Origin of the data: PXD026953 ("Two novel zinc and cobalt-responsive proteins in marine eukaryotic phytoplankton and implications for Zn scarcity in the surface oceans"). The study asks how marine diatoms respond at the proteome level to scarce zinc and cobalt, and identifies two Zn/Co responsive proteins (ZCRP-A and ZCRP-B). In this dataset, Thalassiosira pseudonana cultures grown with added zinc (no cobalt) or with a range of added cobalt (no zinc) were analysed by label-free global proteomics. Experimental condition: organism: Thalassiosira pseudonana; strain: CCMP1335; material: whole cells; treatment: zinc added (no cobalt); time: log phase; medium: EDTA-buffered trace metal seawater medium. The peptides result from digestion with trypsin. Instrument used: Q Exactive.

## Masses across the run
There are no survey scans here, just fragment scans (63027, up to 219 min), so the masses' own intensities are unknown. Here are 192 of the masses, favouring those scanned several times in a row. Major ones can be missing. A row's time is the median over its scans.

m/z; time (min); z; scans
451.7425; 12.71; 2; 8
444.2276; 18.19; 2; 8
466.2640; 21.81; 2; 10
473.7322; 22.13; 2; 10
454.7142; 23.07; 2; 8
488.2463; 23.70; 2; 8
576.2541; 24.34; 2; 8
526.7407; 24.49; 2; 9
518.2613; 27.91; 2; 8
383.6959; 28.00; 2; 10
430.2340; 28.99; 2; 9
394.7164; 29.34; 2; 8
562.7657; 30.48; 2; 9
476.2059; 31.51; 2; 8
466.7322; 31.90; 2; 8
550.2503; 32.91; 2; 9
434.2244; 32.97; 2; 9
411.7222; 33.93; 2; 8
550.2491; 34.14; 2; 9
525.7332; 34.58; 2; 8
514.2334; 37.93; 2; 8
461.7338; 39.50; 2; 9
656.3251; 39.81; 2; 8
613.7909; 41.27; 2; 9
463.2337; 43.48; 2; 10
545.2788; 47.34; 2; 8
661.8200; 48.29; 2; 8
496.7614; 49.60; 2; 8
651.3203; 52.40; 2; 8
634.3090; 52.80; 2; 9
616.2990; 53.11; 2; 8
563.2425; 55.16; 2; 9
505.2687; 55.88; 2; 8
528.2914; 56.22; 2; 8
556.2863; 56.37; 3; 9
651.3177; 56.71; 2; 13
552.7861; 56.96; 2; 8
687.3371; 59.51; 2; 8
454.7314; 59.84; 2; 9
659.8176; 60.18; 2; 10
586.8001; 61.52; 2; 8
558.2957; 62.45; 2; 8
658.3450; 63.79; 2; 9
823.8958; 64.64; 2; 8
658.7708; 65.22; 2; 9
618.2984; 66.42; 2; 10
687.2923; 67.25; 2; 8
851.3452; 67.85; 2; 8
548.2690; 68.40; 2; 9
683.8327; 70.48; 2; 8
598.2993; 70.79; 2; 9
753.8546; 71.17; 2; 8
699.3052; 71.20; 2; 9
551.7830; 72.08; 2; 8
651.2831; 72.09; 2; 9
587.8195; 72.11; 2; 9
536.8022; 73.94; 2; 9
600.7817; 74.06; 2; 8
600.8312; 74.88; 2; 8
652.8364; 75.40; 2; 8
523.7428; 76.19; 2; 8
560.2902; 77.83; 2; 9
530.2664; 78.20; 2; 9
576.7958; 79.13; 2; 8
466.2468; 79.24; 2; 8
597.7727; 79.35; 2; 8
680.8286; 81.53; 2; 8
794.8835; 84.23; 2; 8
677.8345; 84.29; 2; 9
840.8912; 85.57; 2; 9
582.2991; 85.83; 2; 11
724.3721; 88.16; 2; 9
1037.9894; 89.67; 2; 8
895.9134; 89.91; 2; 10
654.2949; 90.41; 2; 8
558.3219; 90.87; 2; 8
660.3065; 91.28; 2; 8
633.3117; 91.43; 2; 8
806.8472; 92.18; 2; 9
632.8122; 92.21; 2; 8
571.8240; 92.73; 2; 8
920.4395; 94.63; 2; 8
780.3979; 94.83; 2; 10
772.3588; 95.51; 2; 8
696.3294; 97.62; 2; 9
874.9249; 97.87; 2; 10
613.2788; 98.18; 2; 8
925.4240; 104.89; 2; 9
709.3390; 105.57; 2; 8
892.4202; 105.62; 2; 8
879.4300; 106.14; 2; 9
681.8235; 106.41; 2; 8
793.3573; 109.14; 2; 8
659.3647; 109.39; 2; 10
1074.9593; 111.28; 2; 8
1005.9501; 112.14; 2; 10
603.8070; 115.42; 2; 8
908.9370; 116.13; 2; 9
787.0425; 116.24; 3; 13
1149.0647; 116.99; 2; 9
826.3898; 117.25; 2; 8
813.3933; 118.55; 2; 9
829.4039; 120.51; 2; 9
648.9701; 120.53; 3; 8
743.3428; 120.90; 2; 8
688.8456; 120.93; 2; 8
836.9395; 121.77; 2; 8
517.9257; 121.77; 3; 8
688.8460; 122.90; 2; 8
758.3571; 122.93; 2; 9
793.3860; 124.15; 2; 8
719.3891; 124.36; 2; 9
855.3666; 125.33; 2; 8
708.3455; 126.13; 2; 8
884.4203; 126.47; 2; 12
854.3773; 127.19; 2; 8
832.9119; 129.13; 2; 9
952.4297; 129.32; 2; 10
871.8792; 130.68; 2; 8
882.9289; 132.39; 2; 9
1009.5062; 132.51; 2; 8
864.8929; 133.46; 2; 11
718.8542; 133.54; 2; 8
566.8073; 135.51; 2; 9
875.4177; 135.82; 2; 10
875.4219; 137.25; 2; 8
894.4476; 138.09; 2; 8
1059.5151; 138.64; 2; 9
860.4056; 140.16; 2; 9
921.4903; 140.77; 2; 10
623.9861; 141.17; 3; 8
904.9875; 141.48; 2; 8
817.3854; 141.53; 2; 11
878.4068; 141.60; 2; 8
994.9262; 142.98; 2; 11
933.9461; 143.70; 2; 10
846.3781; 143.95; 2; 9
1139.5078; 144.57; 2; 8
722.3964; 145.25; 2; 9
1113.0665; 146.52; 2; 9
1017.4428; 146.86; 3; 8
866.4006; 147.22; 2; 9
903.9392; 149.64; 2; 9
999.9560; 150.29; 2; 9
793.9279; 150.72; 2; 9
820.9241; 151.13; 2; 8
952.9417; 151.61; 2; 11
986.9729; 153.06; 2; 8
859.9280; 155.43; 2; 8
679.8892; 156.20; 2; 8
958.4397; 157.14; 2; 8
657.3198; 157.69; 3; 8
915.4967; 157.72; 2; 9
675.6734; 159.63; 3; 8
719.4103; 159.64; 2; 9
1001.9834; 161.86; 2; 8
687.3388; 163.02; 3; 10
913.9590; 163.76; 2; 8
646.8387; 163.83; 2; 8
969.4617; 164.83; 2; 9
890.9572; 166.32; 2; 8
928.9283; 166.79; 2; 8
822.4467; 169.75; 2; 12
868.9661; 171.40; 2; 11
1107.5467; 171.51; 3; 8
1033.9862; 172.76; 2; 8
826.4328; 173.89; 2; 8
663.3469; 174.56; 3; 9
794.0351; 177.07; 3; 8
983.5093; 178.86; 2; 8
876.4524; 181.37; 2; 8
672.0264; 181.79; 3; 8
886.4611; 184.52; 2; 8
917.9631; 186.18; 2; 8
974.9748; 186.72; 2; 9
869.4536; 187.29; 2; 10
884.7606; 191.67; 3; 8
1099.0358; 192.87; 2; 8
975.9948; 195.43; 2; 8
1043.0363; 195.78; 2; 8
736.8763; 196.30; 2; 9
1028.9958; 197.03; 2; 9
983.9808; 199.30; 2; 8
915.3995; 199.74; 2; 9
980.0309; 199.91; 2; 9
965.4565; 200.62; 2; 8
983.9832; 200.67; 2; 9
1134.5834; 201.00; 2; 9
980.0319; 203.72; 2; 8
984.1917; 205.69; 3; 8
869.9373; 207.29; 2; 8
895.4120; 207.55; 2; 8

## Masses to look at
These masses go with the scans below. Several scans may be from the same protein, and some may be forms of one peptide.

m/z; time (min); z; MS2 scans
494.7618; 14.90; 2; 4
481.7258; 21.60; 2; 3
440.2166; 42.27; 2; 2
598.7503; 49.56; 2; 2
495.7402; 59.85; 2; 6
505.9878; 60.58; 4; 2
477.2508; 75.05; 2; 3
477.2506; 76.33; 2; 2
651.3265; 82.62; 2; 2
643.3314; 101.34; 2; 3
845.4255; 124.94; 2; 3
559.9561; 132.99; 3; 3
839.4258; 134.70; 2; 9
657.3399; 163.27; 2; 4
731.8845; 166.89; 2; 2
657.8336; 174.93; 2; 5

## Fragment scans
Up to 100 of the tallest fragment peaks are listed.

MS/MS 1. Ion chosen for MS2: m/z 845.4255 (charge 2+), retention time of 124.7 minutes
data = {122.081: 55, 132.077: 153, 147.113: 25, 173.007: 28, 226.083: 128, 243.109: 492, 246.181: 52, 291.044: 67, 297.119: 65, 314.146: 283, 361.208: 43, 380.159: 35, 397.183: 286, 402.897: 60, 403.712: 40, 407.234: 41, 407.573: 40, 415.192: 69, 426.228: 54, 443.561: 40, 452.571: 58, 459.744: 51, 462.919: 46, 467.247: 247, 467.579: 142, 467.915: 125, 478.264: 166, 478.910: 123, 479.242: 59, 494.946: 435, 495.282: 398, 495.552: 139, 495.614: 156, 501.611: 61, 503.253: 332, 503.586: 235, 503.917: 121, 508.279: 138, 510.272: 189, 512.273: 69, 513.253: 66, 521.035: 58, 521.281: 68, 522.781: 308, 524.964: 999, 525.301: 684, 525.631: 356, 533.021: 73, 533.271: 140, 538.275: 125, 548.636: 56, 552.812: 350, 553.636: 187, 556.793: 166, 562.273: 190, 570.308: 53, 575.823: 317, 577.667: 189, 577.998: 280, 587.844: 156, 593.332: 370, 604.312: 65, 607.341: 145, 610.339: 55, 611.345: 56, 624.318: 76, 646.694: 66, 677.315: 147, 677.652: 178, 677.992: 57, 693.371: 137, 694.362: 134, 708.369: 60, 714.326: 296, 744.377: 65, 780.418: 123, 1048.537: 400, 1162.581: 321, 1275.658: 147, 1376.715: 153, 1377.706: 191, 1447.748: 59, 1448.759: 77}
Call: NQATINPENTVFDVK (0.99)
Protein: Heat shock protein/chaperone (hsp70_4, B8BWB9, Thalassiosira pseudonana)
Peak identities:
147.113: y1
226.083: b2-17
243.109: b2
246.181: y2
297.119: b3-17
314.146: b3
361.208: y3
397.183: b4-18
415.192: b4
508.279: y4
510.272: b5-18
607.341: y5
624.318: b6-18
1048.537: y9
1162.581: y10
1275.658: y11
1376.715: y12
1447.748: y13
1448.759: y13 iso1

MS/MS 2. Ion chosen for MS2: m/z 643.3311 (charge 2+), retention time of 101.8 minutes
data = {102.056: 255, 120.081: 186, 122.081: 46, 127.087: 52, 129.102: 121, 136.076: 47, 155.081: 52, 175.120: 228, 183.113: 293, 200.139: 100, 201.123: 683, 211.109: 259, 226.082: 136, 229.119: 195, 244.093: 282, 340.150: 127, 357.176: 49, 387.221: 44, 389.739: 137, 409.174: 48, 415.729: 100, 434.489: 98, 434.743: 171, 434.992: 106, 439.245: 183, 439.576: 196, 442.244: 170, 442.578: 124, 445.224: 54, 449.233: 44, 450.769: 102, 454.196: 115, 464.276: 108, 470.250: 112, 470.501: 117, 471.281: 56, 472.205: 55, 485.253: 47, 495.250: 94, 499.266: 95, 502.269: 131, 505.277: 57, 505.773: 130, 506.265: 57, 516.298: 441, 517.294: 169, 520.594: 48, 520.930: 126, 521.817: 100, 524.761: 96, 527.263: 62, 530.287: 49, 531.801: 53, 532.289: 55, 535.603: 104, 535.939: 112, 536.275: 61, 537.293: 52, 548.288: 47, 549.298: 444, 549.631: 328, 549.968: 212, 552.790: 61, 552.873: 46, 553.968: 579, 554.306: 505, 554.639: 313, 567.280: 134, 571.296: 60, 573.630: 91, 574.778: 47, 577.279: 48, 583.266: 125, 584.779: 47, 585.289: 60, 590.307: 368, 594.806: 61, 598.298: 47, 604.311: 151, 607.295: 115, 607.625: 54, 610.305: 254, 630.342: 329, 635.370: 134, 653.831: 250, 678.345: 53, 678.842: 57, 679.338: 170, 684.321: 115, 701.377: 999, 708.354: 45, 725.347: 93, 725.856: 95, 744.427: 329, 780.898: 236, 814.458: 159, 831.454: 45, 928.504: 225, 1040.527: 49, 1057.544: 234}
Call: EVENIANPIMR (0.99)
Protein: Heat shock protein/chaperone (hsp70_4, B8BWB9, Thalassiosira pseudonana)
Peak identities:
102.056: a1
175.120: y1
201.123: a2
211.109: b2-18
229.119: b2
340.150: b3-18
357.176: int ENI
454.196: b4-18
472.205: b4
499.266: y4-17
516.298: y4
567.280: b5-18
585.289: b5
630.342: y5
701.377: y6
814.458: y7
928.504: y8
1040.527: y9-17
1057.544: y9

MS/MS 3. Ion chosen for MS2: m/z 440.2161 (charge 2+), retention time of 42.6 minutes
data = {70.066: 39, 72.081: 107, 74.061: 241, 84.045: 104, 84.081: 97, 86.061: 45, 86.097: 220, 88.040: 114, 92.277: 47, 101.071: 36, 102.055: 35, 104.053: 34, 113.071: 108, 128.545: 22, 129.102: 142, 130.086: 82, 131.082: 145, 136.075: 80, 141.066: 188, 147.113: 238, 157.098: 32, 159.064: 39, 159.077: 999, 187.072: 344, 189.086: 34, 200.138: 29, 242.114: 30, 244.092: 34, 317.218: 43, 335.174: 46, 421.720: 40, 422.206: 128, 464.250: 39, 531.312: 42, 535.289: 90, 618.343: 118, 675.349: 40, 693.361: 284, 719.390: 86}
Call: DAGTISGMK (0.99)
Protein: Heat shock protein/chaperone (hsp70_4, B8BWB9, Thalassiosira pseudonana)
Peak identities:
74.061: T immonium
84.081: K-17 immonium
86.097: L/I immonium
88.040: a1
104.053: M immonium
129.102: y1-18
130.086: y1-17
147.113: y1
159.077: a2
187.072: b2
244.092: b3
335.174: y3
422.206: y4
535.289: y5
675.349: y7-18
693.361: y7
Likely co-fragmented peptide: GTTSVDGLK, 2+, precursor 439.24. Ions: y3 317.218, y5 531.312, y6 618.343, y7 719.390

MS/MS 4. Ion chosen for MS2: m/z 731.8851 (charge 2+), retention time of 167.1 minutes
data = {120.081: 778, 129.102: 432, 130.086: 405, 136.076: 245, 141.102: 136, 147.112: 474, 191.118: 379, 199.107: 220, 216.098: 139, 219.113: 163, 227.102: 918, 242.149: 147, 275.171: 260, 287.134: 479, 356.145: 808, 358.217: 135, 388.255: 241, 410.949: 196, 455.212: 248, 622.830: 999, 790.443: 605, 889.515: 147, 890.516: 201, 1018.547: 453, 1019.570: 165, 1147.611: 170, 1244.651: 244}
Call: FAPEEVSAMILQK (0.99)
Protein: Heat shock protein/chaperone (hsp70_4, B8BWB9, Thalassiosira pseudonana)
Peak identities:
120.081: F immonium
129.102: y1-18
130.086: y1-17
147.112: y1
191.118: a2
199.107: int PE-28
219.113: b2
227.102: int PE
242.149: int LQ
275.171: y2
356.145: int PEE
358.217: int MIL
388.255: y3
455.212: int PEEV
622.830: y11^2
790.443: y7
889.515: y8
1018.547: y9
1147.611: y10
1244.651: y11

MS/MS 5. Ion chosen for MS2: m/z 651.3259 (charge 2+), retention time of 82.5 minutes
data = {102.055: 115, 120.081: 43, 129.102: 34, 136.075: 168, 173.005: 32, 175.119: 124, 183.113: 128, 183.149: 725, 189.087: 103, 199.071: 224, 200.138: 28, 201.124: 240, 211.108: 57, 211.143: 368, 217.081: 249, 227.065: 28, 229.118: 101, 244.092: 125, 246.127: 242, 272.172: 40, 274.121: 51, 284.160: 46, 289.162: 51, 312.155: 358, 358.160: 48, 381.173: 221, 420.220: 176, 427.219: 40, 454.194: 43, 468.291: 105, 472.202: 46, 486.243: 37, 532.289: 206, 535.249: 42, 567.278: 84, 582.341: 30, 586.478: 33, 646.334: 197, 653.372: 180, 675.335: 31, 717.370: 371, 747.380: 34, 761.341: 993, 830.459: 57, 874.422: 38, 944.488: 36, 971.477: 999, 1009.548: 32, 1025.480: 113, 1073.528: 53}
Relative to scan 2, the neutral mass is about 15.99 Da heavier. The peaks in common include that scan's b2, b4 and y1. Shifted by that mass: scan 2's y4 to 532.289, y5 to 646.334, y6 to 717.370, y7 to 830.459, y8 to 944.488.
Call: EVENIANPIM[Oxidation]R (0.90)
Protein: Heat shock protein/chaperone (hsp70_4, B8BWB9, Thalassiosira pseudonana)
Peak identities:
102.055: a1
175.119: y1
201.124: a2
211.108: b2-18
229.118: b2
358.160: b3
454.194: b4-18
468.291: y4-64
472.202: b4
532.289: y4
567.278: b5-18
646.334: y5
653.372: y6-64
717.370: y6
830.459: y7
944.488: y8
Likely co-fragmented peptide: DTIPIPEDGSTR, 2+, precursor 650.82. Ions: b2 217.081, y4 420.220, b4 427.219, y5 535.249, y7 761.341, y8 874.422, y9 971.477, b10 1025.480

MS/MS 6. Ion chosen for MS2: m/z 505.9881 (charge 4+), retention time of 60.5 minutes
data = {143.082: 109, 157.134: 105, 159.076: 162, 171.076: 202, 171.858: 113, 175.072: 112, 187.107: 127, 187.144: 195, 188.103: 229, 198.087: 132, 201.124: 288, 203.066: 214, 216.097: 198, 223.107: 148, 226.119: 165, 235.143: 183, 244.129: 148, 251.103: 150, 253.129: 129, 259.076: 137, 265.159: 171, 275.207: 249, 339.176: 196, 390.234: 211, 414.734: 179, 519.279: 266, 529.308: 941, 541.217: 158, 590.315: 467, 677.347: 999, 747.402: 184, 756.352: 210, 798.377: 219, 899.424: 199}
Call: NTLDDDEKADNISAEDKK (0.90)
Protein: Heat shock protein/chaperone (hsp70_4, B8BWB9, Thalassiosira pseudonana)
Peak identities:
159.076: int SA
187.107: y3-17^2
188.103: a2
198.087: b2-18
201.124: int IS
216.097: b2
244.129: int DK
275.207: y2
339.176: y6^2
390.234: y3
519.279: y4
590.315: y5
677.347: y6

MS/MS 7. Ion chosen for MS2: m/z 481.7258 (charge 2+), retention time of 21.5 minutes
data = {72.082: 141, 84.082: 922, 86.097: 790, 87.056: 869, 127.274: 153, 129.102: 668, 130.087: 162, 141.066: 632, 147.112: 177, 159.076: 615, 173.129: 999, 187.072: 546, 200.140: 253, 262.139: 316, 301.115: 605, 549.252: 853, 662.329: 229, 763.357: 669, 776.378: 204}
Call: ADNISAEDK (0.50); else ADNLSAEDK (0.50)
These differ only by I and L, which have the same mass.
Protein: Heat shock protein/chaperone (hsp70_4, B8BWB9, Thalassiosira pseudonana)
Peak identities for the leading candidate:
84.082: K-17 immonium
86.097: L/I immonium
87.056: N immonium
129.102: y1-18
130.087: y1-17
147.112: y1
159.076: a2
187.072: b2
262.139: y2
301.115: b3
549.252: y5
662.329: y6
776.378: y7

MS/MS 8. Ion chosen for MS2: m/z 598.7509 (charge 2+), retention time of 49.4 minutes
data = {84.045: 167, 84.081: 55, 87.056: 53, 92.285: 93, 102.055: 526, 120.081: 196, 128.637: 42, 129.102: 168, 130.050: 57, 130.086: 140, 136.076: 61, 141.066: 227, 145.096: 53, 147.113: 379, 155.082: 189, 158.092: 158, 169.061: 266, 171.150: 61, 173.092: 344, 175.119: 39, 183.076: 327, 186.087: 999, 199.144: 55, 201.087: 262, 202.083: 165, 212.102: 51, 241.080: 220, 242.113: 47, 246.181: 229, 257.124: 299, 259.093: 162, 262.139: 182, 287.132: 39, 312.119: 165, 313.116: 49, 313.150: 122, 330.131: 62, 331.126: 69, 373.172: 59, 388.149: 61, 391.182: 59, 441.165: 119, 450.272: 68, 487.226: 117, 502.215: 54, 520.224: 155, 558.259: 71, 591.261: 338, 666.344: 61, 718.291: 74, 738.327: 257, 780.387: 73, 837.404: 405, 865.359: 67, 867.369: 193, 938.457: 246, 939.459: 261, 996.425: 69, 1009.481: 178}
Call: EAEEFAEEDK (0.99)
Protein: Heat shock protein/chaperone (hsp70_4, B8BWB9, Thalassiosira pseudonana)
Peak identities:
84.045: E-18 immonium
84.081: K-17 immonium
102.055: a1
120.081: F immonium
129.102: y1-18
130.086: y1-17
147.113: y1
173.092: a2
183.076: b2-18
201.087: b2
241.080: int EE-18
259.093: int EE
262.139: y2
287.132: y5-18^2
312.119: b3-18
330.131: b3
373.172: y3-18
391.182: y3
441.165: b4-18
502.215: y4-18
520.224: y4
591.261: y5
738.327: y6
867.369: y7
996.425: y8

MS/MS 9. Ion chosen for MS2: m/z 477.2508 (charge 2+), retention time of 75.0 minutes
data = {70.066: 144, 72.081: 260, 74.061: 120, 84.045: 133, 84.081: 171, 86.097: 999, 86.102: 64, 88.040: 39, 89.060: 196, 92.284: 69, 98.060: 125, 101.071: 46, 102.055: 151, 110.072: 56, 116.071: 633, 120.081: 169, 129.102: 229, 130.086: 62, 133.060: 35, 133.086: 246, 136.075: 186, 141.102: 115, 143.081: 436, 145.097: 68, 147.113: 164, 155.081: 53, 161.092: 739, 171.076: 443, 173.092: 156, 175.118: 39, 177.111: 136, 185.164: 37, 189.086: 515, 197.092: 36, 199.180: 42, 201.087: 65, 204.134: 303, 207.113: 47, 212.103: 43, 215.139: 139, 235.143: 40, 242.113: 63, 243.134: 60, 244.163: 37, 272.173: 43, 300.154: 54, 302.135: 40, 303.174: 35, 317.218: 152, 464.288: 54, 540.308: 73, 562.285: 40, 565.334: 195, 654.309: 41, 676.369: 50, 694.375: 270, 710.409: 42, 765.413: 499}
Call: STAETFLGK (0.99)
Protein: Heat shock protein/chaperone (hsp70_4, B8BWB9, Thalassiosira pseudonana)
Peak identities:
74.061: T immonium
84.045: E-18 immonium
84.081: K-17 immonium
86.097: L/I immonium
102.055: E immonium
120.081: F immonium
129.102: y1-18
130.086: y1-17
145.097: int TA-28
147.113: y1
155.081: int TA-18
161.092: a2
171.076: b2-18
173.092: int TA
189.086: b2
201.087: int AE
204.134: y2
242.113: b3-18
302.135: int TAE
317.218: y3
464.288: y4
565.334: y5
676.369: y6-18
694.375: y6
765.413: y7

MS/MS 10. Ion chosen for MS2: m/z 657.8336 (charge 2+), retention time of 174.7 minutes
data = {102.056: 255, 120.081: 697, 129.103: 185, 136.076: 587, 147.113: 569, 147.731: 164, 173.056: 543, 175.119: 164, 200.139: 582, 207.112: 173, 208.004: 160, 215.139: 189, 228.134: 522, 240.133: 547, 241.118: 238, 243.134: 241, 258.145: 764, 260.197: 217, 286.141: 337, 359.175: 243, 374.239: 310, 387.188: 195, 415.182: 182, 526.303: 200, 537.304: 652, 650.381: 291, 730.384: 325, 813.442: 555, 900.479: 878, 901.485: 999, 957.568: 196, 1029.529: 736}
Call: N[Deamidated]GLESYLYNLK (0.98)
Protein: Heat shock protein/chaperone (hsp70_4, B8BWB9, Thalassiosira pseudonana)
Peak identities:
102.056: E immonium
129.103: y1-18
136.076: Y immonium
147.113: y1
173.056: b2
200.139: int NL-28
215.139: int LE-28
228.134: int NL
243.134: int LE
258.145: a3
260.197: y2
286.141: b3
374.239: y3
387.188: a4
415.182: b4
537.304: y4
650.381: y5
813.442: y6
900.479: y7
901.485: y7 iso1
1029.529: y8

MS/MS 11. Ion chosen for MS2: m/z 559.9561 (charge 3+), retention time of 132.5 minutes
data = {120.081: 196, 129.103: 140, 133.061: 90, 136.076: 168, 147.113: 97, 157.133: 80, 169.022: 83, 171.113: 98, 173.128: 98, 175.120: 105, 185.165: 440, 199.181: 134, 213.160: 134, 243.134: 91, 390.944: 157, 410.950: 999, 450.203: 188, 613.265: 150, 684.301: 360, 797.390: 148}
Call: IINEPTAAAIAYGMDK (0.45); else IINEPTAAALAYGMDK (0.45)
These differ only by I and L, which have the same mass.
Protein: Heat shock protein/chaperone (hsp70_4, B8BWB9, Thalassiosira pseudonana)
Peak identities for the leading candidate:
129.103: y1-18
136.076: Y immonium
147.113: y1
199.181: a2
450.203: y4
613.265: y5
684.301: y6
797.390: y7

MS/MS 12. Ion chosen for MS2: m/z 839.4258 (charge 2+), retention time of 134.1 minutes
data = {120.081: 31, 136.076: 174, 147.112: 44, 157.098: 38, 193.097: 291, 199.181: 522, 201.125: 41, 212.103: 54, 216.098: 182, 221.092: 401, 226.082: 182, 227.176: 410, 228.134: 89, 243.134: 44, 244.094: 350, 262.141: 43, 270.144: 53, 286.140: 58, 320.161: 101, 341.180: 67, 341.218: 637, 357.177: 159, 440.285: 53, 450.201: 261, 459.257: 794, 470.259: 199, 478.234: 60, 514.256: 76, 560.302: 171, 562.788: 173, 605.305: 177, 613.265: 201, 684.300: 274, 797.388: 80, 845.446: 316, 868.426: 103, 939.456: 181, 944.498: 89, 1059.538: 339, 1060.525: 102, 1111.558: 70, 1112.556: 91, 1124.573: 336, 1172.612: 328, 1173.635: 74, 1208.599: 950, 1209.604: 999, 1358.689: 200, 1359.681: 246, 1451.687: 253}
Call: IINEPTAAAIAYGMDK (0.50); else IINEPTAAALAYGMDK (0.50)
These differ only by I and L, which have the same mass.
Protein: Heat shock protein/chaperone (hsp70_4, B8BWB9, Thalassiosira pseudonana)
Peak identities for the leading candidate:
136.076: Y immonium
147.112: y1
199.181: a2
227.176: b2
262.141: y2
270.144: int PTA
341.180: int PTAA
341.218: b3
357.177: int INE
450.201: y4
470.259: b4
613.265: y5
684.300: y6
797.388: y7
868.426: y8
939.456: y9
1111.558: y11
1112.556: y11 iso1
1208.599: y12
1209.604: y12 iso1
1451.687: y14

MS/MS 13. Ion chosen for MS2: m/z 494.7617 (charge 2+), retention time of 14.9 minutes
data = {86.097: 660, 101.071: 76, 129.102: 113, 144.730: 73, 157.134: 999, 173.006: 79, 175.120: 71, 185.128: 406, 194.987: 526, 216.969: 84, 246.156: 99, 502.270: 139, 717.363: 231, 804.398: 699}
Call: ALSSQQQAR (0.99)
Protein: Heat shock protein/chaperone (hsp70_4, B8BWB9, Thalassiosira pseudonana)
Peak identities:
86.097: L/I immonium
101.071: Q immonium
157.134: a2
175.120: y1
185.128: b2
246.156: y2
502.270: y4
717.363: y6
804.398: y7

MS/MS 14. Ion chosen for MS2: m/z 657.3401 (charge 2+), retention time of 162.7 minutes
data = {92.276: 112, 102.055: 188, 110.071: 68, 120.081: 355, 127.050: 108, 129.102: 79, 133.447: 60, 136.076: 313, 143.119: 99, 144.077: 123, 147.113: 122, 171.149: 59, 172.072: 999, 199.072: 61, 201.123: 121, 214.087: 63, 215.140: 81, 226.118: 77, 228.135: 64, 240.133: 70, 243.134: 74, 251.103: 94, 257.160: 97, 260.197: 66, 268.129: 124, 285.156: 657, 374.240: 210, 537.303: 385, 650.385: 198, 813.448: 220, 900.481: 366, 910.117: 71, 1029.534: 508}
Against scan 10, the neutral mass is about 0.99 Da lighter. Shared peaks include that scan's y1, y2, y3, y4, y5, y6, y7 and y8. Moved by the same mass: that scan's b2 to 172.072, b3 to 285.156.
Call: NGLESYLYNLK (0.99)
Protein: Heat shock protein/chaperone (hsp70_4, B8BWB9, Thalassiosira pseudonana)
Peak identities:
102.055: E immonium
129.102: y1-18
136.076: Y immonium
144.077: a2
147.113: y1
172.072: b2
215.140: int LE-28
228.135: int NL
243.134: int LE
251.103: int SY
257.160: a3
260.197: y2
268.129: b3-17
285.156: b3
374.240: y3
537.303: y4
650.385: y5
813.448: y6
900.481: y7
1029.534: y8

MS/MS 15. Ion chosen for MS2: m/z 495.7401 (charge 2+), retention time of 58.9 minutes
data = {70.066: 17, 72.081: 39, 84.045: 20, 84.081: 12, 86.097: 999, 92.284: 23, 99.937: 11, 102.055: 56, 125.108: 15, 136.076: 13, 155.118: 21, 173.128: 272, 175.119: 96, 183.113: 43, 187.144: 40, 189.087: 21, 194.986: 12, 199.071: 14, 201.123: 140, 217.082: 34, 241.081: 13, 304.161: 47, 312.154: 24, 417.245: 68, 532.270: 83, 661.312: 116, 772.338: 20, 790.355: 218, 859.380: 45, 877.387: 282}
Call: LSEEDIER (0.99)
Protein: Heat shock protein/chaperone (hsp70_4, B8BWB9, Thalassiosira pseudonana)
Peak identities:
84.045: E-18 immonium
86.097: L/I immonium
102.055: E immonium
173.128: a2
175.119: y1
183.113: b2-18
189.087: int SE-28
199.071: int SE-18
201.123: b2
217.082: int SE
304.161: y2
312.154: b3-18
417.245: y3
532.270: y4
661.312: y5
772.338: y6-18
790.355: y6
859.380: y7-18
877.387: y7

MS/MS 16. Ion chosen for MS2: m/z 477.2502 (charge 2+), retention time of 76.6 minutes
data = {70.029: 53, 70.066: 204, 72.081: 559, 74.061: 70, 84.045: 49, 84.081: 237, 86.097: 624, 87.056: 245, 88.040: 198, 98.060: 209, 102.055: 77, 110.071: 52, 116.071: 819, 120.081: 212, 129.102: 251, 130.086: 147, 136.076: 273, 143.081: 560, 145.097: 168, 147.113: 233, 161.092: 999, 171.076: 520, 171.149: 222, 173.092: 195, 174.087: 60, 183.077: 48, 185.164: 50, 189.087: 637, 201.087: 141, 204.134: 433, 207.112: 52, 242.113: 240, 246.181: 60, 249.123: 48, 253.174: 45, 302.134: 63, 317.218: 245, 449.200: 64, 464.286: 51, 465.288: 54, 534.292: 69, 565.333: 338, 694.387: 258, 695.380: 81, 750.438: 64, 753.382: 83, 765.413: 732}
The same precursor as scan 9, but 2 min later. The peaks in common include that scan's b2, y1, y2, y3, y4, y5 and y7.
Call: STAETFLGK (0.99)
Protein: Heat shock protein/chaperone (hsp70_4, B8BWB9, Thalassiosira pseudonana)
Peak identities:
74.061: T immonium
84.045: E-18 immonium
84.081: K-17 immonium
86.097: L/I immonium
102.055: E immonium
120.081: F immonium
129.102: y1-18
130.086: y1-17
145.097: int TA-28
147.113: y1
161.092: a2
171.076: b2-18
173.092: int TA
183.077: int AE-18
189.087: b2
201.087: int AE
204.134: y2
242.113: b3-18
249.123: int TF
302.134: int TAE
317.218: y3
449.200: int AETF
464.286: y4
565.333: y5
765.413: y7

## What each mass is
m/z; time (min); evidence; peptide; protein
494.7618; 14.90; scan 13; ALSSQQQAR; Heat shock protein/chaperone (B8BWB9)
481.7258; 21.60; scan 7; ADNISAEDK (I or L uncertain); Heat shock protein/chaperone (B8BWB9)
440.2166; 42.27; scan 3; DAGTISGMK; Heat shock protein/chaperone (B8BWB9)
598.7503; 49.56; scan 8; EAEEFAEEDK; Heat shock protein/chaperone (B8BWB9)
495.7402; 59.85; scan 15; LSEEDIER; Heat shock protein/chaperone (B8BWB9)
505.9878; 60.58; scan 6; NTLDDDEKADNISAEDKK; Heat shock protein/chaperone (B8BWB9)
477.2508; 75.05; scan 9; STAETFLGK; Heat shock protein/chaperone (B8BWB9)
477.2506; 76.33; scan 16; STAETFLGK; Heat shock protein/chaperone (B8BWB9)
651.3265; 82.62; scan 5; EVENIANPIM[Oxidation]R; Heat shock protein/chaperone (B8BWB9)
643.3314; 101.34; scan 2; EVENIANPIMR; Heat shock protein/chaperone (B8BWB9)
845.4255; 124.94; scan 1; NQATINPENTVFDVK; Heat shock protein/chaperone (B8BWB9)
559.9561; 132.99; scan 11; IINEPTAAAIAYGMDK (I or L uncertain); Heat shock protein/chaperone (B8BWB9)
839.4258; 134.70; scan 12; IINEPTAAAIAYGMDK (I or L uncertain); Heat shock protein/chaperone (B8BWB9)
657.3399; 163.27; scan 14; NGLESYLYNLK; Heat shock protein/chaperone (B8BWB9)
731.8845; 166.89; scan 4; FAPEEVSAMILQK; Heat shock protein/chaperone (B8BWB9)
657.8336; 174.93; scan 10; N[Deamidated]GLESYLYNLK; Heat shock protein/chaperone (B8BWB9)

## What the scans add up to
- Scans 1, 2, 3, 4, 5, 6, 7, 8, 9, 10, 11, 12, 13, 14, 15 and 16: 12 peptides of Heat shock protein/chaperone (hsp70_4, B8BWB9, Thalassiosira pseudonana). These scans cover residues 71-85, 128-140, 143-151, 174-182, 186-201, 286-294, 523-530, 534-543, 553-581 and 611-621 of its 644 residues.